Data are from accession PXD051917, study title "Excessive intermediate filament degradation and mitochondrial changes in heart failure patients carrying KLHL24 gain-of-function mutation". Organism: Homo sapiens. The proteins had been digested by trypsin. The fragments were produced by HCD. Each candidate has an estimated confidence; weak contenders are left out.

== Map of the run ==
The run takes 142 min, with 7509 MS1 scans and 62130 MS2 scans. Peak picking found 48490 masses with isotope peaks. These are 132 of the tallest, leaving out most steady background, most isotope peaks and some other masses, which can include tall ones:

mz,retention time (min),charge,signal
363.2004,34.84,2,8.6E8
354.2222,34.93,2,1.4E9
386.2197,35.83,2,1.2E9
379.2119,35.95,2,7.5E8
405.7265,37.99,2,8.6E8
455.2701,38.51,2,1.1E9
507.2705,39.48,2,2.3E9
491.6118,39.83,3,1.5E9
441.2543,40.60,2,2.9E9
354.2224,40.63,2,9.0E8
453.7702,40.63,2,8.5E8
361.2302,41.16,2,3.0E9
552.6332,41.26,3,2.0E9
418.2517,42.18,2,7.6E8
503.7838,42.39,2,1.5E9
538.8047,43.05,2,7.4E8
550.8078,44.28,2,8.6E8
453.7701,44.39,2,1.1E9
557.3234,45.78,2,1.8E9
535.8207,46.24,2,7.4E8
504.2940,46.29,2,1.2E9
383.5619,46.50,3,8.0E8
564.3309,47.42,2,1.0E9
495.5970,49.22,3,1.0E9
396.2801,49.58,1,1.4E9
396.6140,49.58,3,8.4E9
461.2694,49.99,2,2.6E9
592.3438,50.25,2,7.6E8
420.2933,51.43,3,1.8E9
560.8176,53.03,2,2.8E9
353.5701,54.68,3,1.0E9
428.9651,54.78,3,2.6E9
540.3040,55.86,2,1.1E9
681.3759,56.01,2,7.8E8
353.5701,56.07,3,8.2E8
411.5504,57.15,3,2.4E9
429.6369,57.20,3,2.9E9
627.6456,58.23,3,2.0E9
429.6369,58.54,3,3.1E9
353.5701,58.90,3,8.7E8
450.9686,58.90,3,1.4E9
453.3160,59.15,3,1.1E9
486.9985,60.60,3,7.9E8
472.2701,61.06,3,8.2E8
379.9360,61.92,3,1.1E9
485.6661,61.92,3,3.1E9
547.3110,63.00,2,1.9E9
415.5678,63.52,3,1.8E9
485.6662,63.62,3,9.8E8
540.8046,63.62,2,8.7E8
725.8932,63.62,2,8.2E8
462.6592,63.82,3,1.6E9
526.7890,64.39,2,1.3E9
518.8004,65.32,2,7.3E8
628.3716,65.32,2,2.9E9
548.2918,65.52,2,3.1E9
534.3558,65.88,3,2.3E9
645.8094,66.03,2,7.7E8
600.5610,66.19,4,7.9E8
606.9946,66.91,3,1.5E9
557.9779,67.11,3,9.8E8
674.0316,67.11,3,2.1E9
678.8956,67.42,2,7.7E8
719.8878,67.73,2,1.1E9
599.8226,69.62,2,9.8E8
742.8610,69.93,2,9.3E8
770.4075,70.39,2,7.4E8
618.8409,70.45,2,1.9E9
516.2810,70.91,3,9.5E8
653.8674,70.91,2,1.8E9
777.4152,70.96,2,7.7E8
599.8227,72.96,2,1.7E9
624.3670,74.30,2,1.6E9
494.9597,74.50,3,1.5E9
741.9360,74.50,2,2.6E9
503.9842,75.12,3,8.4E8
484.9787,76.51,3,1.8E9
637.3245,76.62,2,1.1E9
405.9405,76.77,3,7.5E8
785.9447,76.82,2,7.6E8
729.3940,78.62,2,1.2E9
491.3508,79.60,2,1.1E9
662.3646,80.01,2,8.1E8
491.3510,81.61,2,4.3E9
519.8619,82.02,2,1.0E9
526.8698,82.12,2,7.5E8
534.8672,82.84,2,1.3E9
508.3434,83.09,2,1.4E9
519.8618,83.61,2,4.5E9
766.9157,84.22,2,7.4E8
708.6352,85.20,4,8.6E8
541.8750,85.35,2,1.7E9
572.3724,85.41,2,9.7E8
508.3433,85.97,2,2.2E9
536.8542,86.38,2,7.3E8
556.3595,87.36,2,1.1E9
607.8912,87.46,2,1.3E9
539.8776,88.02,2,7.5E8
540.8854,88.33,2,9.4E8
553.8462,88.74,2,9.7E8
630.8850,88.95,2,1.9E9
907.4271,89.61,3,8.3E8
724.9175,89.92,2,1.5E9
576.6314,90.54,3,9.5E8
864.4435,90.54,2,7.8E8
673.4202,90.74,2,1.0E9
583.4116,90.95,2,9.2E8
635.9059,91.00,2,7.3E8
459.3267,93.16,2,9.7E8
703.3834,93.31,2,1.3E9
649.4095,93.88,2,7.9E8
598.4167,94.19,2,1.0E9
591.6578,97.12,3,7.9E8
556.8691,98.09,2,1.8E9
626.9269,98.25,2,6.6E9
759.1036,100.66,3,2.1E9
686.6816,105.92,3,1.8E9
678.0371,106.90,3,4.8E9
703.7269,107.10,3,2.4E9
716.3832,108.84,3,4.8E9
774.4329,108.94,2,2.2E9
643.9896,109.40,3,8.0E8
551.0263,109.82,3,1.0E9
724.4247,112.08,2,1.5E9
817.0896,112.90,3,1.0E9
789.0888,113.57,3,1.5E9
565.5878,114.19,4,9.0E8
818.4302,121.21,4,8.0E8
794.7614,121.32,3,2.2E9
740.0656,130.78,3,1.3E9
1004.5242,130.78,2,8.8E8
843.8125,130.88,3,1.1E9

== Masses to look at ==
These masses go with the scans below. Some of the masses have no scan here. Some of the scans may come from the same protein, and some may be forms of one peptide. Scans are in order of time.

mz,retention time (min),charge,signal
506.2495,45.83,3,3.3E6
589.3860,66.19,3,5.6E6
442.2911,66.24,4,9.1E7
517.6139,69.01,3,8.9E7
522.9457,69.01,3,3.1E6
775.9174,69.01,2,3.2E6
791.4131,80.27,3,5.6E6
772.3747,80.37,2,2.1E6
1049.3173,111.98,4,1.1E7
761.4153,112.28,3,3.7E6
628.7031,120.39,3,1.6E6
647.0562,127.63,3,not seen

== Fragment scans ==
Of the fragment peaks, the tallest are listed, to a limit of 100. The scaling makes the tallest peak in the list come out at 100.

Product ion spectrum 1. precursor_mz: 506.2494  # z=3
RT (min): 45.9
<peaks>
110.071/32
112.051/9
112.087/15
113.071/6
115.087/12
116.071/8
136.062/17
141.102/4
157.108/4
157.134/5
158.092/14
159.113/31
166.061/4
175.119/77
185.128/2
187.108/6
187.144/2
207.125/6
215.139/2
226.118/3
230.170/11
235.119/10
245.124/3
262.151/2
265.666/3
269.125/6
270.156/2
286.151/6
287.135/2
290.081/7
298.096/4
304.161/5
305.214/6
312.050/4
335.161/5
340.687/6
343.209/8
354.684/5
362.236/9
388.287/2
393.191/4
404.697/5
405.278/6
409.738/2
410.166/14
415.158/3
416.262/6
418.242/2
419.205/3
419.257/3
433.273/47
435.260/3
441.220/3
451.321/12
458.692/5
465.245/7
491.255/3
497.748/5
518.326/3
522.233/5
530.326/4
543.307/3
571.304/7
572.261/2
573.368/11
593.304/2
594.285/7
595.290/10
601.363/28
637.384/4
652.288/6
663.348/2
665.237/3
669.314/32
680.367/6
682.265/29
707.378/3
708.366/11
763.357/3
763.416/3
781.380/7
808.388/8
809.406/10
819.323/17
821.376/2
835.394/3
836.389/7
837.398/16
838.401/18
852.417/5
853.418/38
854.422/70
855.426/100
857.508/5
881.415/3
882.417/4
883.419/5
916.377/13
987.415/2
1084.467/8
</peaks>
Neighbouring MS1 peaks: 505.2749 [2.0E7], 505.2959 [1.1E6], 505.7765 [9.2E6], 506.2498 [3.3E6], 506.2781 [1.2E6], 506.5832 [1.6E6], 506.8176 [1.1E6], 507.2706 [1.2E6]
Putative IDs:
1) [TMTpro]-GAPAPHC[Carbamidomethyl]EMSR	firm
Identified fragments: 110.071 -> immonium H | 112.087 -> immonium R-NH3 | 157.108 -> y1-H2O | 158.092 -> y1-NH3 | 175.119 -> y1 | 245.124 -> y2-NH3 | 262.151 -> y2 | 305.214 -> tag ion | 362.236 -> b1 | 393.191 -> y3 | 405.278 -> a2 | 410.166 -> y6 2+ | 418.242 -> b6 2+ | 433.273 -> b2 | 458.692 -> y7 2+ | 522.233 -> y4 | 530.326 -> b3 | 573.368 -> a4 | 601.363 -> b4 | 665.237 -> y5-NH3 | 682.265 -> y5 | 819.323 -> y6 | 916.377 -> y7 | 987.415 -> y8 | 1084.467 -> y9

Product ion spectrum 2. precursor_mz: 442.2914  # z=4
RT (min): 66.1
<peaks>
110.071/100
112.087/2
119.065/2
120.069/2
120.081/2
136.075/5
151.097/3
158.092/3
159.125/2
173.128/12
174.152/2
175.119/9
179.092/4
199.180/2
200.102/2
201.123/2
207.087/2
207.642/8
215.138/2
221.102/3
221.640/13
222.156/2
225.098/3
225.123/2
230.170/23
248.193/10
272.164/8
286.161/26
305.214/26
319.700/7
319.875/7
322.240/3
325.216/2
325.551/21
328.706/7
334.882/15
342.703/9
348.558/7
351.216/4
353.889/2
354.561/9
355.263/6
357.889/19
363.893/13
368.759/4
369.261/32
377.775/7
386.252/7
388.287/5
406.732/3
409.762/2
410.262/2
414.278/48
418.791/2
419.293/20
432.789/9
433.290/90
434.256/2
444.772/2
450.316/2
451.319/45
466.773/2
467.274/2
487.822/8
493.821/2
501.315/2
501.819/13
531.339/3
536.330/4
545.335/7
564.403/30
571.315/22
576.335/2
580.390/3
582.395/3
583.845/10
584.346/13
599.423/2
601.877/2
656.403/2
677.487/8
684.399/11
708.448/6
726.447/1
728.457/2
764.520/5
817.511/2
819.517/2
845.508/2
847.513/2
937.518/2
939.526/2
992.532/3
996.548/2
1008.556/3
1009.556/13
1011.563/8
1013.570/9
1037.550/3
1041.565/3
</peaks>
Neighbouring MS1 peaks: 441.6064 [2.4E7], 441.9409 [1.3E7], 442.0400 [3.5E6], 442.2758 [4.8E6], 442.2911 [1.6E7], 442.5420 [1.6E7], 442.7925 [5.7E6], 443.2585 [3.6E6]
Putative IDs:
1) [TMTpro]-K[TMTpro]QHSLLK[TMTpro]	firm
Identified fragments: 110.071 -> immonium H | 305.214 -> tag ion | 334.882 -> b3 3+ | 363.893 -> b4 3+ | 369.261 -> b1 2+ | 433.290 -> b2 2+ | 451.319 -> y1 | 501.819 -> b3 2+ | 536.330 -> b4-H2O 2+ | 545.335 -> b4 2+ | 564.403 -> y2 | 601.877 -> b5 2+ | 677.487 -> y3 | 764.520 -> y4

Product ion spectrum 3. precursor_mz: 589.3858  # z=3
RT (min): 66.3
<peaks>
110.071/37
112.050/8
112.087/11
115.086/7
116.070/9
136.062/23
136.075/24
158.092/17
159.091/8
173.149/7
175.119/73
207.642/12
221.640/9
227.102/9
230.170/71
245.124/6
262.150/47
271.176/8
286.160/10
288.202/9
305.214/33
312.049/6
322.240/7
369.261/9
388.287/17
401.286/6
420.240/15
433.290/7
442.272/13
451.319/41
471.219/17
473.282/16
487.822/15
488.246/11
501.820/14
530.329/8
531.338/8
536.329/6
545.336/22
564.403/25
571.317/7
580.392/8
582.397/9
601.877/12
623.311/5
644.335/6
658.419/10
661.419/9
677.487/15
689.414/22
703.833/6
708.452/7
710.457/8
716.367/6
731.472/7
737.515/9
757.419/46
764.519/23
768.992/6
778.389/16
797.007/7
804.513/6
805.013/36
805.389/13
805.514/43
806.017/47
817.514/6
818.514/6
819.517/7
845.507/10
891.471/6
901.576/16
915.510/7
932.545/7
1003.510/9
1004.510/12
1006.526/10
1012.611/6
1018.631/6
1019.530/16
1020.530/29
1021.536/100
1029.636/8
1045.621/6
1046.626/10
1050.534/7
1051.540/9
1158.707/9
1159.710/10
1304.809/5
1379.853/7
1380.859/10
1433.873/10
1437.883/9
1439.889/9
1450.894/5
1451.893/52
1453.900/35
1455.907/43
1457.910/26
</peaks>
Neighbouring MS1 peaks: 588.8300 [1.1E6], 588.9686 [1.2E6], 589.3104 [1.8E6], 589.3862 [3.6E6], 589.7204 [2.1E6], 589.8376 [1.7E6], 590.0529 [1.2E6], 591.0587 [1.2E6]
Same neutral mass as scan 2, in a different charge state and at about the same time. The peaks in common include scan 2's b2 2+, b3 2+, b4 2+, b5 2+, y1, y2, y3 and y4.
Putative IDs:
1) [TMTpro]-K[TMTpro]QHSLLK[TMTpro]	firm
Identified fragments: 110.071 -> immonium H | 305.214 -> tag ion | 369.261 -> b1 2+ | 433.290 -> b2 2+ | 451.319 -> y1 | 501.820 -> b3 2+ | 536.329 -> b4-H2O 2+ | 545.336 -> b4 2+ | 564.403 -> y2 | 601.877 -> b5 2+ | 658.419 -> b6 2+ | 677.487 -> y3 | 737.515 -> b1 | 764.519 -> y4 | 901.576 -> y5 | 1012.611 -> y6-NH3 | 1029.636 -> y6

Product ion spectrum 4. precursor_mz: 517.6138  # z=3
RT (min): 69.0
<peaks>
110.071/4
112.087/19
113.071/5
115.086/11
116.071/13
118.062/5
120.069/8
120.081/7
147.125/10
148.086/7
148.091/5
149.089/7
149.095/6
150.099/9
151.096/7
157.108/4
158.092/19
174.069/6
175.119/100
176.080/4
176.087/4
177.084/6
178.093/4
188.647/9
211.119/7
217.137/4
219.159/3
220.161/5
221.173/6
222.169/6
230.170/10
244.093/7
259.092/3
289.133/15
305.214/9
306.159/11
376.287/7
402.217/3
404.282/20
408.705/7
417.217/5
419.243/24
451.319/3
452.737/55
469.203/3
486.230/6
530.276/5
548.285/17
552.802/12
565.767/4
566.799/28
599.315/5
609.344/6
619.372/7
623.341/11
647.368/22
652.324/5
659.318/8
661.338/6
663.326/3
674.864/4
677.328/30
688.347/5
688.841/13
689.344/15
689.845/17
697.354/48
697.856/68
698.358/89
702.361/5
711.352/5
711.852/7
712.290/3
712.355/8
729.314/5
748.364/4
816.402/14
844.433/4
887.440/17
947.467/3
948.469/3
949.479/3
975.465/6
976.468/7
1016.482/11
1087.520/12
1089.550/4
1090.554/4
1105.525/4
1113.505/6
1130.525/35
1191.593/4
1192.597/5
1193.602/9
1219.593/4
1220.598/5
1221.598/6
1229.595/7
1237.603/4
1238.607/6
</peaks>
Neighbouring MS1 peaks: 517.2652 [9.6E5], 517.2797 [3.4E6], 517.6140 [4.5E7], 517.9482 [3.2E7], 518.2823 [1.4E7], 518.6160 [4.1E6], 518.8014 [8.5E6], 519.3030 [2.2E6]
Putative IDs:
1) [TMTpro]-VNEAREELMR	firm
Identified fragments: 112.087 -> immonium R-NH3 | 157.108 -> y1-H2O | 158.092 -> y1-NH3 | 175.119 -> y1 | 244.093 -> internal NE | 259.092 -> internal EE | 289.133 -> y2-NH3 | 305.214 -> tag ion | 306.159 -> y2 | 376.287 -> a1 | 402.217 -> y3-NH3 | 404.282 -> b1 | 408.705 -> y6-NH3 2+ | 417.217 -> y6 2+ | 419.243 -> y3 | 452.737 -> y7 2+ | 486.230 -> internal EARE | 530.276 -> y4-H2O | 548.285 -> y4 | 565.767 -> y9-NH3 2+ | 566.799 -> b7 2+ | 619.372 -> a3 | 623.341 -> b8 2+ | 647.368 -> b3 | 659.318 -> y5-H2O | 677.328 -> y5 | 816.402 -> y6-NH3 | 887.440 -> y7-NH3 | 1016.482 -> y8-NH3 | 1130.525 -> y9-NH3

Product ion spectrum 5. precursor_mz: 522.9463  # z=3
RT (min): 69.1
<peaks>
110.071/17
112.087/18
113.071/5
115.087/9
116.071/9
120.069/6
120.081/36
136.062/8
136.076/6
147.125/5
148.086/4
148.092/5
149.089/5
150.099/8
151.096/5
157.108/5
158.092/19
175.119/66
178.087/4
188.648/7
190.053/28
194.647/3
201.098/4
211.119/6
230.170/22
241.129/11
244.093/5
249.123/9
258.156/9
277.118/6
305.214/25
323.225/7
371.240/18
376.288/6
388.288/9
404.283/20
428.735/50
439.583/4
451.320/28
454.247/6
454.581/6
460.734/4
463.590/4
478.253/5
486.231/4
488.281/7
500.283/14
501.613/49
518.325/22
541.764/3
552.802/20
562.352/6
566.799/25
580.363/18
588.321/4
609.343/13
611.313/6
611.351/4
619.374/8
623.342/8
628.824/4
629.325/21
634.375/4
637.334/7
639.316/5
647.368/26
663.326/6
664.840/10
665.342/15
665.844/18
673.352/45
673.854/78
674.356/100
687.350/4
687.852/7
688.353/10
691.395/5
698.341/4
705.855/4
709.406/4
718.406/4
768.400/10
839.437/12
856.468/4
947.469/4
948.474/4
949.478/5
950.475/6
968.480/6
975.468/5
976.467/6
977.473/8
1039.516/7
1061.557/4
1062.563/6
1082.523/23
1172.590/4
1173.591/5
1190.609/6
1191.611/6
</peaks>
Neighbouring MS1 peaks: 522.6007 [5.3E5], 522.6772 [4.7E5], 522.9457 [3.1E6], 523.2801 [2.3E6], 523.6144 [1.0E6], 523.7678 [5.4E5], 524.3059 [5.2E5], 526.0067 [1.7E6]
Against scan 4, this peptide measures about 16.00 Da heavier. The peaks in common include scan 4's b1, b3, b7 2+, b8 2+ and y1. Shifted by that mass, divided by the ion's charge: scan 4's y7 2+ to 460.734.
Putative IDs:
1) [TMTpro]-VNEAREELM[Oxidation]R	firm
Identified fragments: 112.087 -> immonium R-NH3 | 157.108 -> y1-H2O | 158.092 -> y1-NH3 | 175.119 -> y1 | 258.156 -> y2-CH4SO | 305.214 -> tag ion | 371.240 -> y3-CH4SO | 376.288 -> a1 | 404.283 -> b1 | 428.735 -> y7-CH4SO 2+ | 460.734 -> y7 2+ | 500.283 -> y4-CH4SO | 501.613 -> parent-CH4SO 3+ | 518.325 -> b2 | 566.799 -> b7 2+ | 619.374 -> a3 | 623.342 -> b8 2+ | 629.325 -> y5-CH4SO | 647.368 -> b3 | 687.852 -> b9-H2O 2+ | 688.353 -> b9-H2O 2+ M+1 | 718.406 -> b4 | 856.468 -> y7-CH4SO

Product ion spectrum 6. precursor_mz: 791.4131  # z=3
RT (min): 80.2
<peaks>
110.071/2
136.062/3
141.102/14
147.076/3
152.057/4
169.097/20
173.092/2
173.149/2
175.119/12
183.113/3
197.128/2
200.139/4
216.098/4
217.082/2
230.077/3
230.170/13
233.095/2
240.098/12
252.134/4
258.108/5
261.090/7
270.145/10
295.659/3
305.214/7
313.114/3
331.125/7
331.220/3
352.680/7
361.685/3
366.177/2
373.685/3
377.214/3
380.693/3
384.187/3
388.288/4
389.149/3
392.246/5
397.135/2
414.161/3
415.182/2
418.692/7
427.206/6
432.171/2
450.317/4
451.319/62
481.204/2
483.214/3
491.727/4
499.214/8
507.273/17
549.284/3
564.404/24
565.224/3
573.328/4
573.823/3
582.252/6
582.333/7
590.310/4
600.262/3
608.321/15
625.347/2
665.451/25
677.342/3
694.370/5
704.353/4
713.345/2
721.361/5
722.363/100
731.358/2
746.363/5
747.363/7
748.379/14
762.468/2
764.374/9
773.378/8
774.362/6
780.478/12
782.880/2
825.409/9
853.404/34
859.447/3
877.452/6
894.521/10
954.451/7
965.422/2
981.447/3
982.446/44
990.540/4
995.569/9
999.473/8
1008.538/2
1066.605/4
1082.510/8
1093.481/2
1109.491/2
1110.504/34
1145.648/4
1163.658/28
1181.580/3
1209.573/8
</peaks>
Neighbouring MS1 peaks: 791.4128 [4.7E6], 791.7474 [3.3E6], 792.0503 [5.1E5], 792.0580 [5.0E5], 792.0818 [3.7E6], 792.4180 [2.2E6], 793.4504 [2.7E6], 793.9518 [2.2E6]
Putative IDs:
1) [TMTpro]-SDTNMEQVPATNDTIK[TMTpro]	firm
Identified fragments: 141.102 -> internal PA-CO | 169.097 -> internal PA | 173.092 -> internal AT | 197.128 -> internal VP | 216.098 -> internal TN | 217.082 -> internal DT | 230.077 -> internal ND | 233.095 -> internal ME-CO | 240.098 -> internal EQ-H2O | 252.134 -> internal PAT-H2O | 258.108 -> internal EQ | 261.090 -> internal ME | 270.145 -> internal PAT | 305.214 -> tag ion | 313.114 -> internal DTN-H2O | 331.125 -> internal DTN | 384.187 -> internal PATN | 389.149 -> internal MEQ | 392.246 -> b1 | 432.171 -> internal TNDT | 451.319 -> y1 | 499.214 -> internal PATND | 507.273 -> b2 | 564.404 -> y2 | 573.328 -> y8-H2O 2+ | 573.823 -> y8-NH3 2+ | 582.333 -> y8 2+ | 590.310 -> b3-H2O | 600.262 -> internal PATNDT | 608.321 -> b3 | 665.451 -> y3 | 694.370 -> a4 | 704.353 -> b4-H2O | 722.363 -> b4 | 762.468 -> y4-H2O | 780.478 -> y4 | 825.409 -> a5 | 853.404 -> b5 | 894.521 -> y5 | 954.451 -> a6 | 965.422 -> b6-NH3 | 982.446 -> b6 | 995.569 -> y6 | 1066.605 -> y7 | 1082.510 -> a7 | 1093.481 -> b7-NH3 | 1110.504 -> b7 | 1145.648 -> y8-H2O | 1163.658 -> y8 | 1181.580 -> a8 | 1209.573 -> b8

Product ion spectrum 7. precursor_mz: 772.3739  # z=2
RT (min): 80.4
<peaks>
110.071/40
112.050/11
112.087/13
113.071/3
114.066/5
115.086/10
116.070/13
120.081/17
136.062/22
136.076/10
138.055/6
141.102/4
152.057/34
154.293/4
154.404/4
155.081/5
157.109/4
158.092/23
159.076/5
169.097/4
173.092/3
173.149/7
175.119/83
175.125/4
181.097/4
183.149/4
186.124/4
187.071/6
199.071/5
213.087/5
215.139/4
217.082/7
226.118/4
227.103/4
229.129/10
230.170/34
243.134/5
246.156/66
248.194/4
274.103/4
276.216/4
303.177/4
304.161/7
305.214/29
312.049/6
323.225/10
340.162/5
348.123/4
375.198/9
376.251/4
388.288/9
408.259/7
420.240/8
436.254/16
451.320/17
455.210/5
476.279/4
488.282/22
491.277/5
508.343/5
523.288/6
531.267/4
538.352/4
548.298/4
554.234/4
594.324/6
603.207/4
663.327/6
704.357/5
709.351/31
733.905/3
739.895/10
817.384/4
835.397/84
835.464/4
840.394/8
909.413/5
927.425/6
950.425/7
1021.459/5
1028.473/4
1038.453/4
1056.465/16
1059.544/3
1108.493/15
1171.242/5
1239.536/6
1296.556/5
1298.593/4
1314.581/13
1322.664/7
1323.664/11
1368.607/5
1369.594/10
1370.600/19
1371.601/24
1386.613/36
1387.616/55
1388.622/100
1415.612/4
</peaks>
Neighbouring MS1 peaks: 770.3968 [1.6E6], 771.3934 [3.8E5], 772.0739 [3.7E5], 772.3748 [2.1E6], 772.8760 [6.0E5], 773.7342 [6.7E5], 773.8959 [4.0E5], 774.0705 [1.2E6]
Putative IDs:
1) [TMTpro]-MSADMSEIEAR	firm
Identified fragments: 112.087 -> immonium R-NH3 | 157.109 -> y1-H2O | 158.092 -> y1-NH3 | 175.119 -> y1 | 229.129 -> y2-NH3 | 246.156 -> y2 | 274.103 -> internal SAD | 305.214 -> tag ion | 348.123 -> internal MSE | 375.198 -> y3 | 408.259 -> a1 | 436.254 -> b1 | 488.282 -> y4 | 523.288 -> b2 | 594.324 -> b3 | 704.357 -> y6 | 709.351 -> b4 | 817.384 -> y7-H2O | 835.397 -> y7 | 840.394 -> b5 | 909.413 -> b6-H2O | 927.425 -> b6 | 950.425 -> y8 | 1021.459 -> y9 | 1028.473 -> a7 | 1038.453 -> b7-H2O | 1056.465 -> b7 | 1108.493 -> y10 | 1298.593 -> b9

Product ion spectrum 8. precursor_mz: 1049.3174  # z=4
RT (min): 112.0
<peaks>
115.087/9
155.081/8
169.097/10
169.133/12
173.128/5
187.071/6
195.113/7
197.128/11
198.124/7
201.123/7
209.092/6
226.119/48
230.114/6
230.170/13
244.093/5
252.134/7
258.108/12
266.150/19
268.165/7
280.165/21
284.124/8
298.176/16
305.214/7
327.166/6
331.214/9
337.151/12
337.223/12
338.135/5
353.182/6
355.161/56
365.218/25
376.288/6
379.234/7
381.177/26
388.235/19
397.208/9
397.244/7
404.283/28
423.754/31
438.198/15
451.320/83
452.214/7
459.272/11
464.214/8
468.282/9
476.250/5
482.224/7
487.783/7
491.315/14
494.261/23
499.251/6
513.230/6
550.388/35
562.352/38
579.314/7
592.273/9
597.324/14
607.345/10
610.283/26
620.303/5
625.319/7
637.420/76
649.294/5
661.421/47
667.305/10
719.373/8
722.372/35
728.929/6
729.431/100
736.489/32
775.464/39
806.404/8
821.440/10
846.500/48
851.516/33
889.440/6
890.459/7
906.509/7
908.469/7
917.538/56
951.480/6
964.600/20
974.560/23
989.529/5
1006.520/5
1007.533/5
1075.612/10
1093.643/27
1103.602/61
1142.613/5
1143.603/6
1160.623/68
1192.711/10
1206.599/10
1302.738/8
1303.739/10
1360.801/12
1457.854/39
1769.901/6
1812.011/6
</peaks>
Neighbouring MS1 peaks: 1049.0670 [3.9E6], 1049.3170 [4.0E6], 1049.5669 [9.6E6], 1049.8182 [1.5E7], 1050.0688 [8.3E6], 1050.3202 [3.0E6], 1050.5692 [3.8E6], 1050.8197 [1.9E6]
Putative IDs: unknown

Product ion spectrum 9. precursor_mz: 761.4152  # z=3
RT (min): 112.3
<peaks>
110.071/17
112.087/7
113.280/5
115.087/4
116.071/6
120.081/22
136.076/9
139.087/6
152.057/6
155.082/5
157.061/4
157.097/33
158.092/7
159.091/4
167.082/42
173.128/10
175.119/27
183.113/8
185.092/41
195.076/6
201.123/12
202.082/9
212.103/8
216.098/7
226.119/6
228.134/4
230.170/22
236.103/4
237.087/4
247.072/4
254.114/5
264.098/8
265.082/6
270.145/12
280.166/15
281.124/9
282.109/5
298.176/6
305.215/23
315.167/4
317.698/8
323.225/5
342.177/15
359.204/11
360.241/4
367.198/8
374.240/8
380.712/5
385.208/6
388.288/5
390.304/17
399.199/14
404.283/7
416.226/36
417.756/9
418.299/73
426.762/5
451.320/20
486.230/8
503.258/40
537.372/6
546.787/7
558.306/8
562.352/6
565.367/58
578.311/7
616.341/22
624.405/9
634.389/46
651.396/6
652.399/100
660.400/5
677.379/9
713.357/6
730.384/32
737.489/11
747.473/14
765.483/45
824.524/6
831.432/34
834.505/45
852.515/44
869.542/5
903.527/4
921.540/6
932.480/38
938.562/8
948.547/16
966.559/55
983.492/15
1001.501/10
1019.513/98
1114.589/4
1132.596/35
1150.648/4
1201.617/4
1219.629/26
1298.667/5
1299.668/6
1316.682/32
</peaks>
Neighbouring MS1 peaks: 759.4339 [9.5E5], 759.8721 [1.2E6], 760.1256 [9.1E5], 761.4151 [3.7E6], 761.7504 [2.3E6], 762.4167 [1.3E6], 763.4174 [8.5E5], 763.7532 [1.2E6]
Putative IDs:
1) [TMTpro]-LFSLSNPSLSTTNLSGPSR	firm
Identified fragments: 112.087 -> immonium R-NH3 | 120.081 -> immonium F | 155.082 -> internal GP | 157.097 -> internal PS-CO | 158.092 -> y1-NH3 | 167.082 -> internal PS-H2O | 173.128 -> internal SL-CO | 175.119 -> y1 | 183.113 -> internal SL-H2O | 185.092 -> internal PS | 201.123 -> internal SL | 202.082 -> internal SN | 212.103 -> internal NP | 216.098 -> internal TN | 228.134 -> internal NL | 280.166 -> internal PSL-H2O | 298.176 -> internal PSL | 305.215 -> tag ion | 315.167 -> internal LSN | 342.177 -> y3-NH3 | 359.204 -> y3 | 385.208 -> internal PSLS | 390.304 -> a1 | 399.199 -> y4-NH3 | 416.226 -> y4 | 418.299 -> b1 | 486.230 -> y5-NH3 | 503.258 -> y5 | 537.372 -> a2 | 565.367 -> b2 | 616.341 -> y6 | 624.405 -> a3 | 634.389 -> b3-H2O | 652.399 -> b3 | 713.357 -> y7-NH3 | 730.384 -> y7 | 737.489 -> a4 | 747.473 -> b4-H2O | 765.483 -> b4 | 824.524 -> a5 | 831.432 -> y8 | 834.505 -> b5-H2O | 852.515 -> b5 | 932.480 -> y9 | 938.562 -> a6 | 948.547 -> b6-H2O | 966.559 -> b6 | 1001.501 -> y10-H2O | 1019.513 -> y10 | 1114.589 -> y11-H2O | 1132.596 -> y11 | 1150.648 -> b8 | 1201.617 -> y12-H2O | 1219.629 -> y12 | 1298.667 -> y13-H2O | 1299.668 -> y13-H2O M+1 | 1316.682 -> y13

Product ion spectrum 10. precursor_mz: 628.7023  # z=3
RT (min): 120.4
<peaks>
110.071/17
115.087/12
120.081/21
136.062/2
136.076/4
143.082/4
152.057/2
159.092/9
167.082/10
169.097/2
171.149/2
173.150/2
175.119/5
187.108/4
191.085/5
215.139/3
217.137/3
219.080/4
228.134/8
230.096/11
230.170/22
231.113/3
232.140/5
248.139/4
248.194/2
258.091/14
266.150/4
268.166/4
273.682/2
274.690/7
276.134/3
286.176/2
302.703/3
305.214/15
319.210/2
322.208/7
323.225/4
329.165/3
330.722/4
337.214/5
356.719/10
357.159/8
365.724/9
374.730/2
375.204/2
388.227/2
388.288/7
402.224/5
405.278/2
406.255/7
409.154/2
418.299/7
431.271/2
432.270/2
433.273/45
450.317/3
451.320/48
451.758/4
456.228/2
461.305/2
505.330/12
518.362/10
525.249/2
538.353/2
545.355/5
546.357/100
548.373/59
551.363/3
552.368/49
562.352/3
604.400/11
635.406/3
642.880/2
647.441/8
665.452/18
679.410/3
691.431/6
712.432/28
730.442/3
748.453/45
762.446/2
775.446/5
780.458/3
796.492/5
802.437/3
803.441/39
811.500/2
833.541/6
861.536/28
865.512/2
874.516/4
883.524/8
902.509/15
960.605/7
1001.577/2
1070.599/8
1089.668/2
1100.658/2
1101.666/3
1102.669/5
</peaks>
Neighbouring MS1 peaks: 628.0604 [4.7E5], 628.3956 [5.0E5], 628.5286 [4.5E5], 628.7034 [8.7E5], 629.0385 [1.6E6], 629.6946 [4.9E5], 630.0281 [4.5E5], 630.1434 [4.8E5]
Putative IDs:
1) [TMTpro]-QIPC[Carbamidomethyl]VVSMLTK[TMTpro]	firm
Identified fragments: 268.166 -> internal VVS-H2O | 286.176 -> internal VVS | 305.214 -> tag ion | 357.159 -> internal PC[Carbamidomethyl]V | 405.278 -> a1 | 433.273 -> b1 | 451.320 -> y1 | 456.228 -> internal PC[Carbamidomethyl]VV | 518.362 -> a2 | 546.357 -> b2 | 552.368 -> y2 | 647.441 -> y3-H2O | 665.452 -> y3 | 775.446 -> a4 | 796.492 -> y4 | 803.441 -> b4 | 865.512 -> y5-H2O | 874.516 -> a5 | 883.524 -> y5 | 902.509 -> b5 | 1001.577 -> b6 | 1070.599 -> b7-H2O

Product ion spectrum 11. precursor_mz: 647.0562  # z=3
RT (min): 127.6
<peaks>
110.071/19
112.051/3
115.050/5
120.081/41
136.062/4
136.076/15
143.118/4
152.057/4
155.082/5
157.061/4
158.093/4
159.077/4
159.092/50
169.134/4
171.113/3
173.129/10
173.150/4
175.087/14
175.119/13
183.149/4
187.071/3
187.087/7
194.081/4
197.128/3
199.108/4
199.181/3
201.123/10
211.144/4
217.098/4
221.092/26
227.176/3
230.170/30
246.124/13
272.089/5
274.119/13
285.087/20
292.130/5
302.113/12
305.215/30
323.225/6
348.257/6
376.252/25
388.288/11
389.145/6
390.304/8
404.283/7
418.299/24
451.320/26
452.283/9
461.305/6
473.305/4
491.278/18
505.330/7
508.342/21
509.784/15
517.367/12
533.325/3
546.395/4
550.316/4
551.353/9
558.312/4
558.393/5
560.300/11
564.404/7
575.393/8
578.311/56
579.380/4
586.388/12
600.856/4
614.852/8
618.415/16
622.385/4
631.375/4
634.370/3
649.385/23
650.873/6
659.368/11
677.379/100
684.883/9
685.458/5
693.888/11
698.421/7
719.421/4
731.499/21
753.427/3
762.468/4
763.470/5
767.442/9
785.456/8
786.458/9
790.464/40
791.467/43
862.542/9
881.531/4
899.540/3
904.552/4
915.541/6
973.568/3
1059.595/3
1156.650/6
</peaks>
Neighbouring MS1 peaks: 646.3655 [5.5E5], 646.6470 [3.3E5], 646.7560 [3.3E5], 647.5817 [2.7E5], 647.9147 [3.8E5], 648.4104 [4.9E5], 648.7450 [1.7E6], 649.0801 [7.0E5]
Putative IDs:
1) [TMTpro]-VTLLMVGLDNAGK[TMTpro]	good
Identified fragments: 305.215 -> tag ion | 404.283 -> b1 | 451.320 -> y1 | 505.330 -> b2 | 508.342 -> y2 | 579.380 -> y3 | 618.415 -> b3 | 731.499 -> b4 | 862.542 -> b5

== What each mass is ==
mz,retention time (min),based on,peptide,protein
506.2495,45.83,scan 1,[TMTpro]-GAPAPHC[Carbamidomethyl]EMSR,TAPBP
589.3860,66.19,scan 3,[TMTpro]-K[TMTpro]QHSLLK[TMTpro],RPS15
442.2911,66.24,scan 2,[TMTpro]-K[TMTpro]QHSLLK[TMTpro],RPS15
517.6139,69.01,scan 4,[TMTpro]-VNEAREELMR,ARF1 (or a close relative)
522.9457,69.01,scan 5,[TMTpro]-VNEAREELM[Oxidation]R,ARF1 (or a close relative)
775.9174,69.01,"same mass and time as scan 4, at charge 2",[TMTpro]-VNEAREELMR,ARF1 (or a close relative)
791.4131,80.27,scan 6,[TMTpro]-SDTNMEQVPATNDTIK[TMTpro],MAP3K7
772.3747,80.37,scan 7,[TMTpro]-MSADMSEIEAR,MAP3K7
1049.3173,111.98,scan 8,unlabelled,-
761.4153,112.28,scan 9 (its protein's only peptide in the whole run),[TMTpro]-LFSLSNPSLSTTNLSGPSR,CRTC3 (rests on one peptide)
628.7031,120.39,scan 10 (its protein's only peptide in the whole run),[TMTpro]-QIPC[Carbamidomethyl]VVSMLTK[TMTpro],CASP7 (rests on one peptide)
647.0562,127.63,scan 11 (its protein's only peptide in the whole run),[TMTpro]-VTLLMVGLDNAGK[TMTpro],ARL13B (rests on one peptide)

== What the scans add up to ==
- Scans 6 and 7: 2 peptides of Mitogen-activated protein kinase kinase kinase 7 (MAP3K7, O43318). These scans cover residues 331-346 and 388-398 of its 606 residues.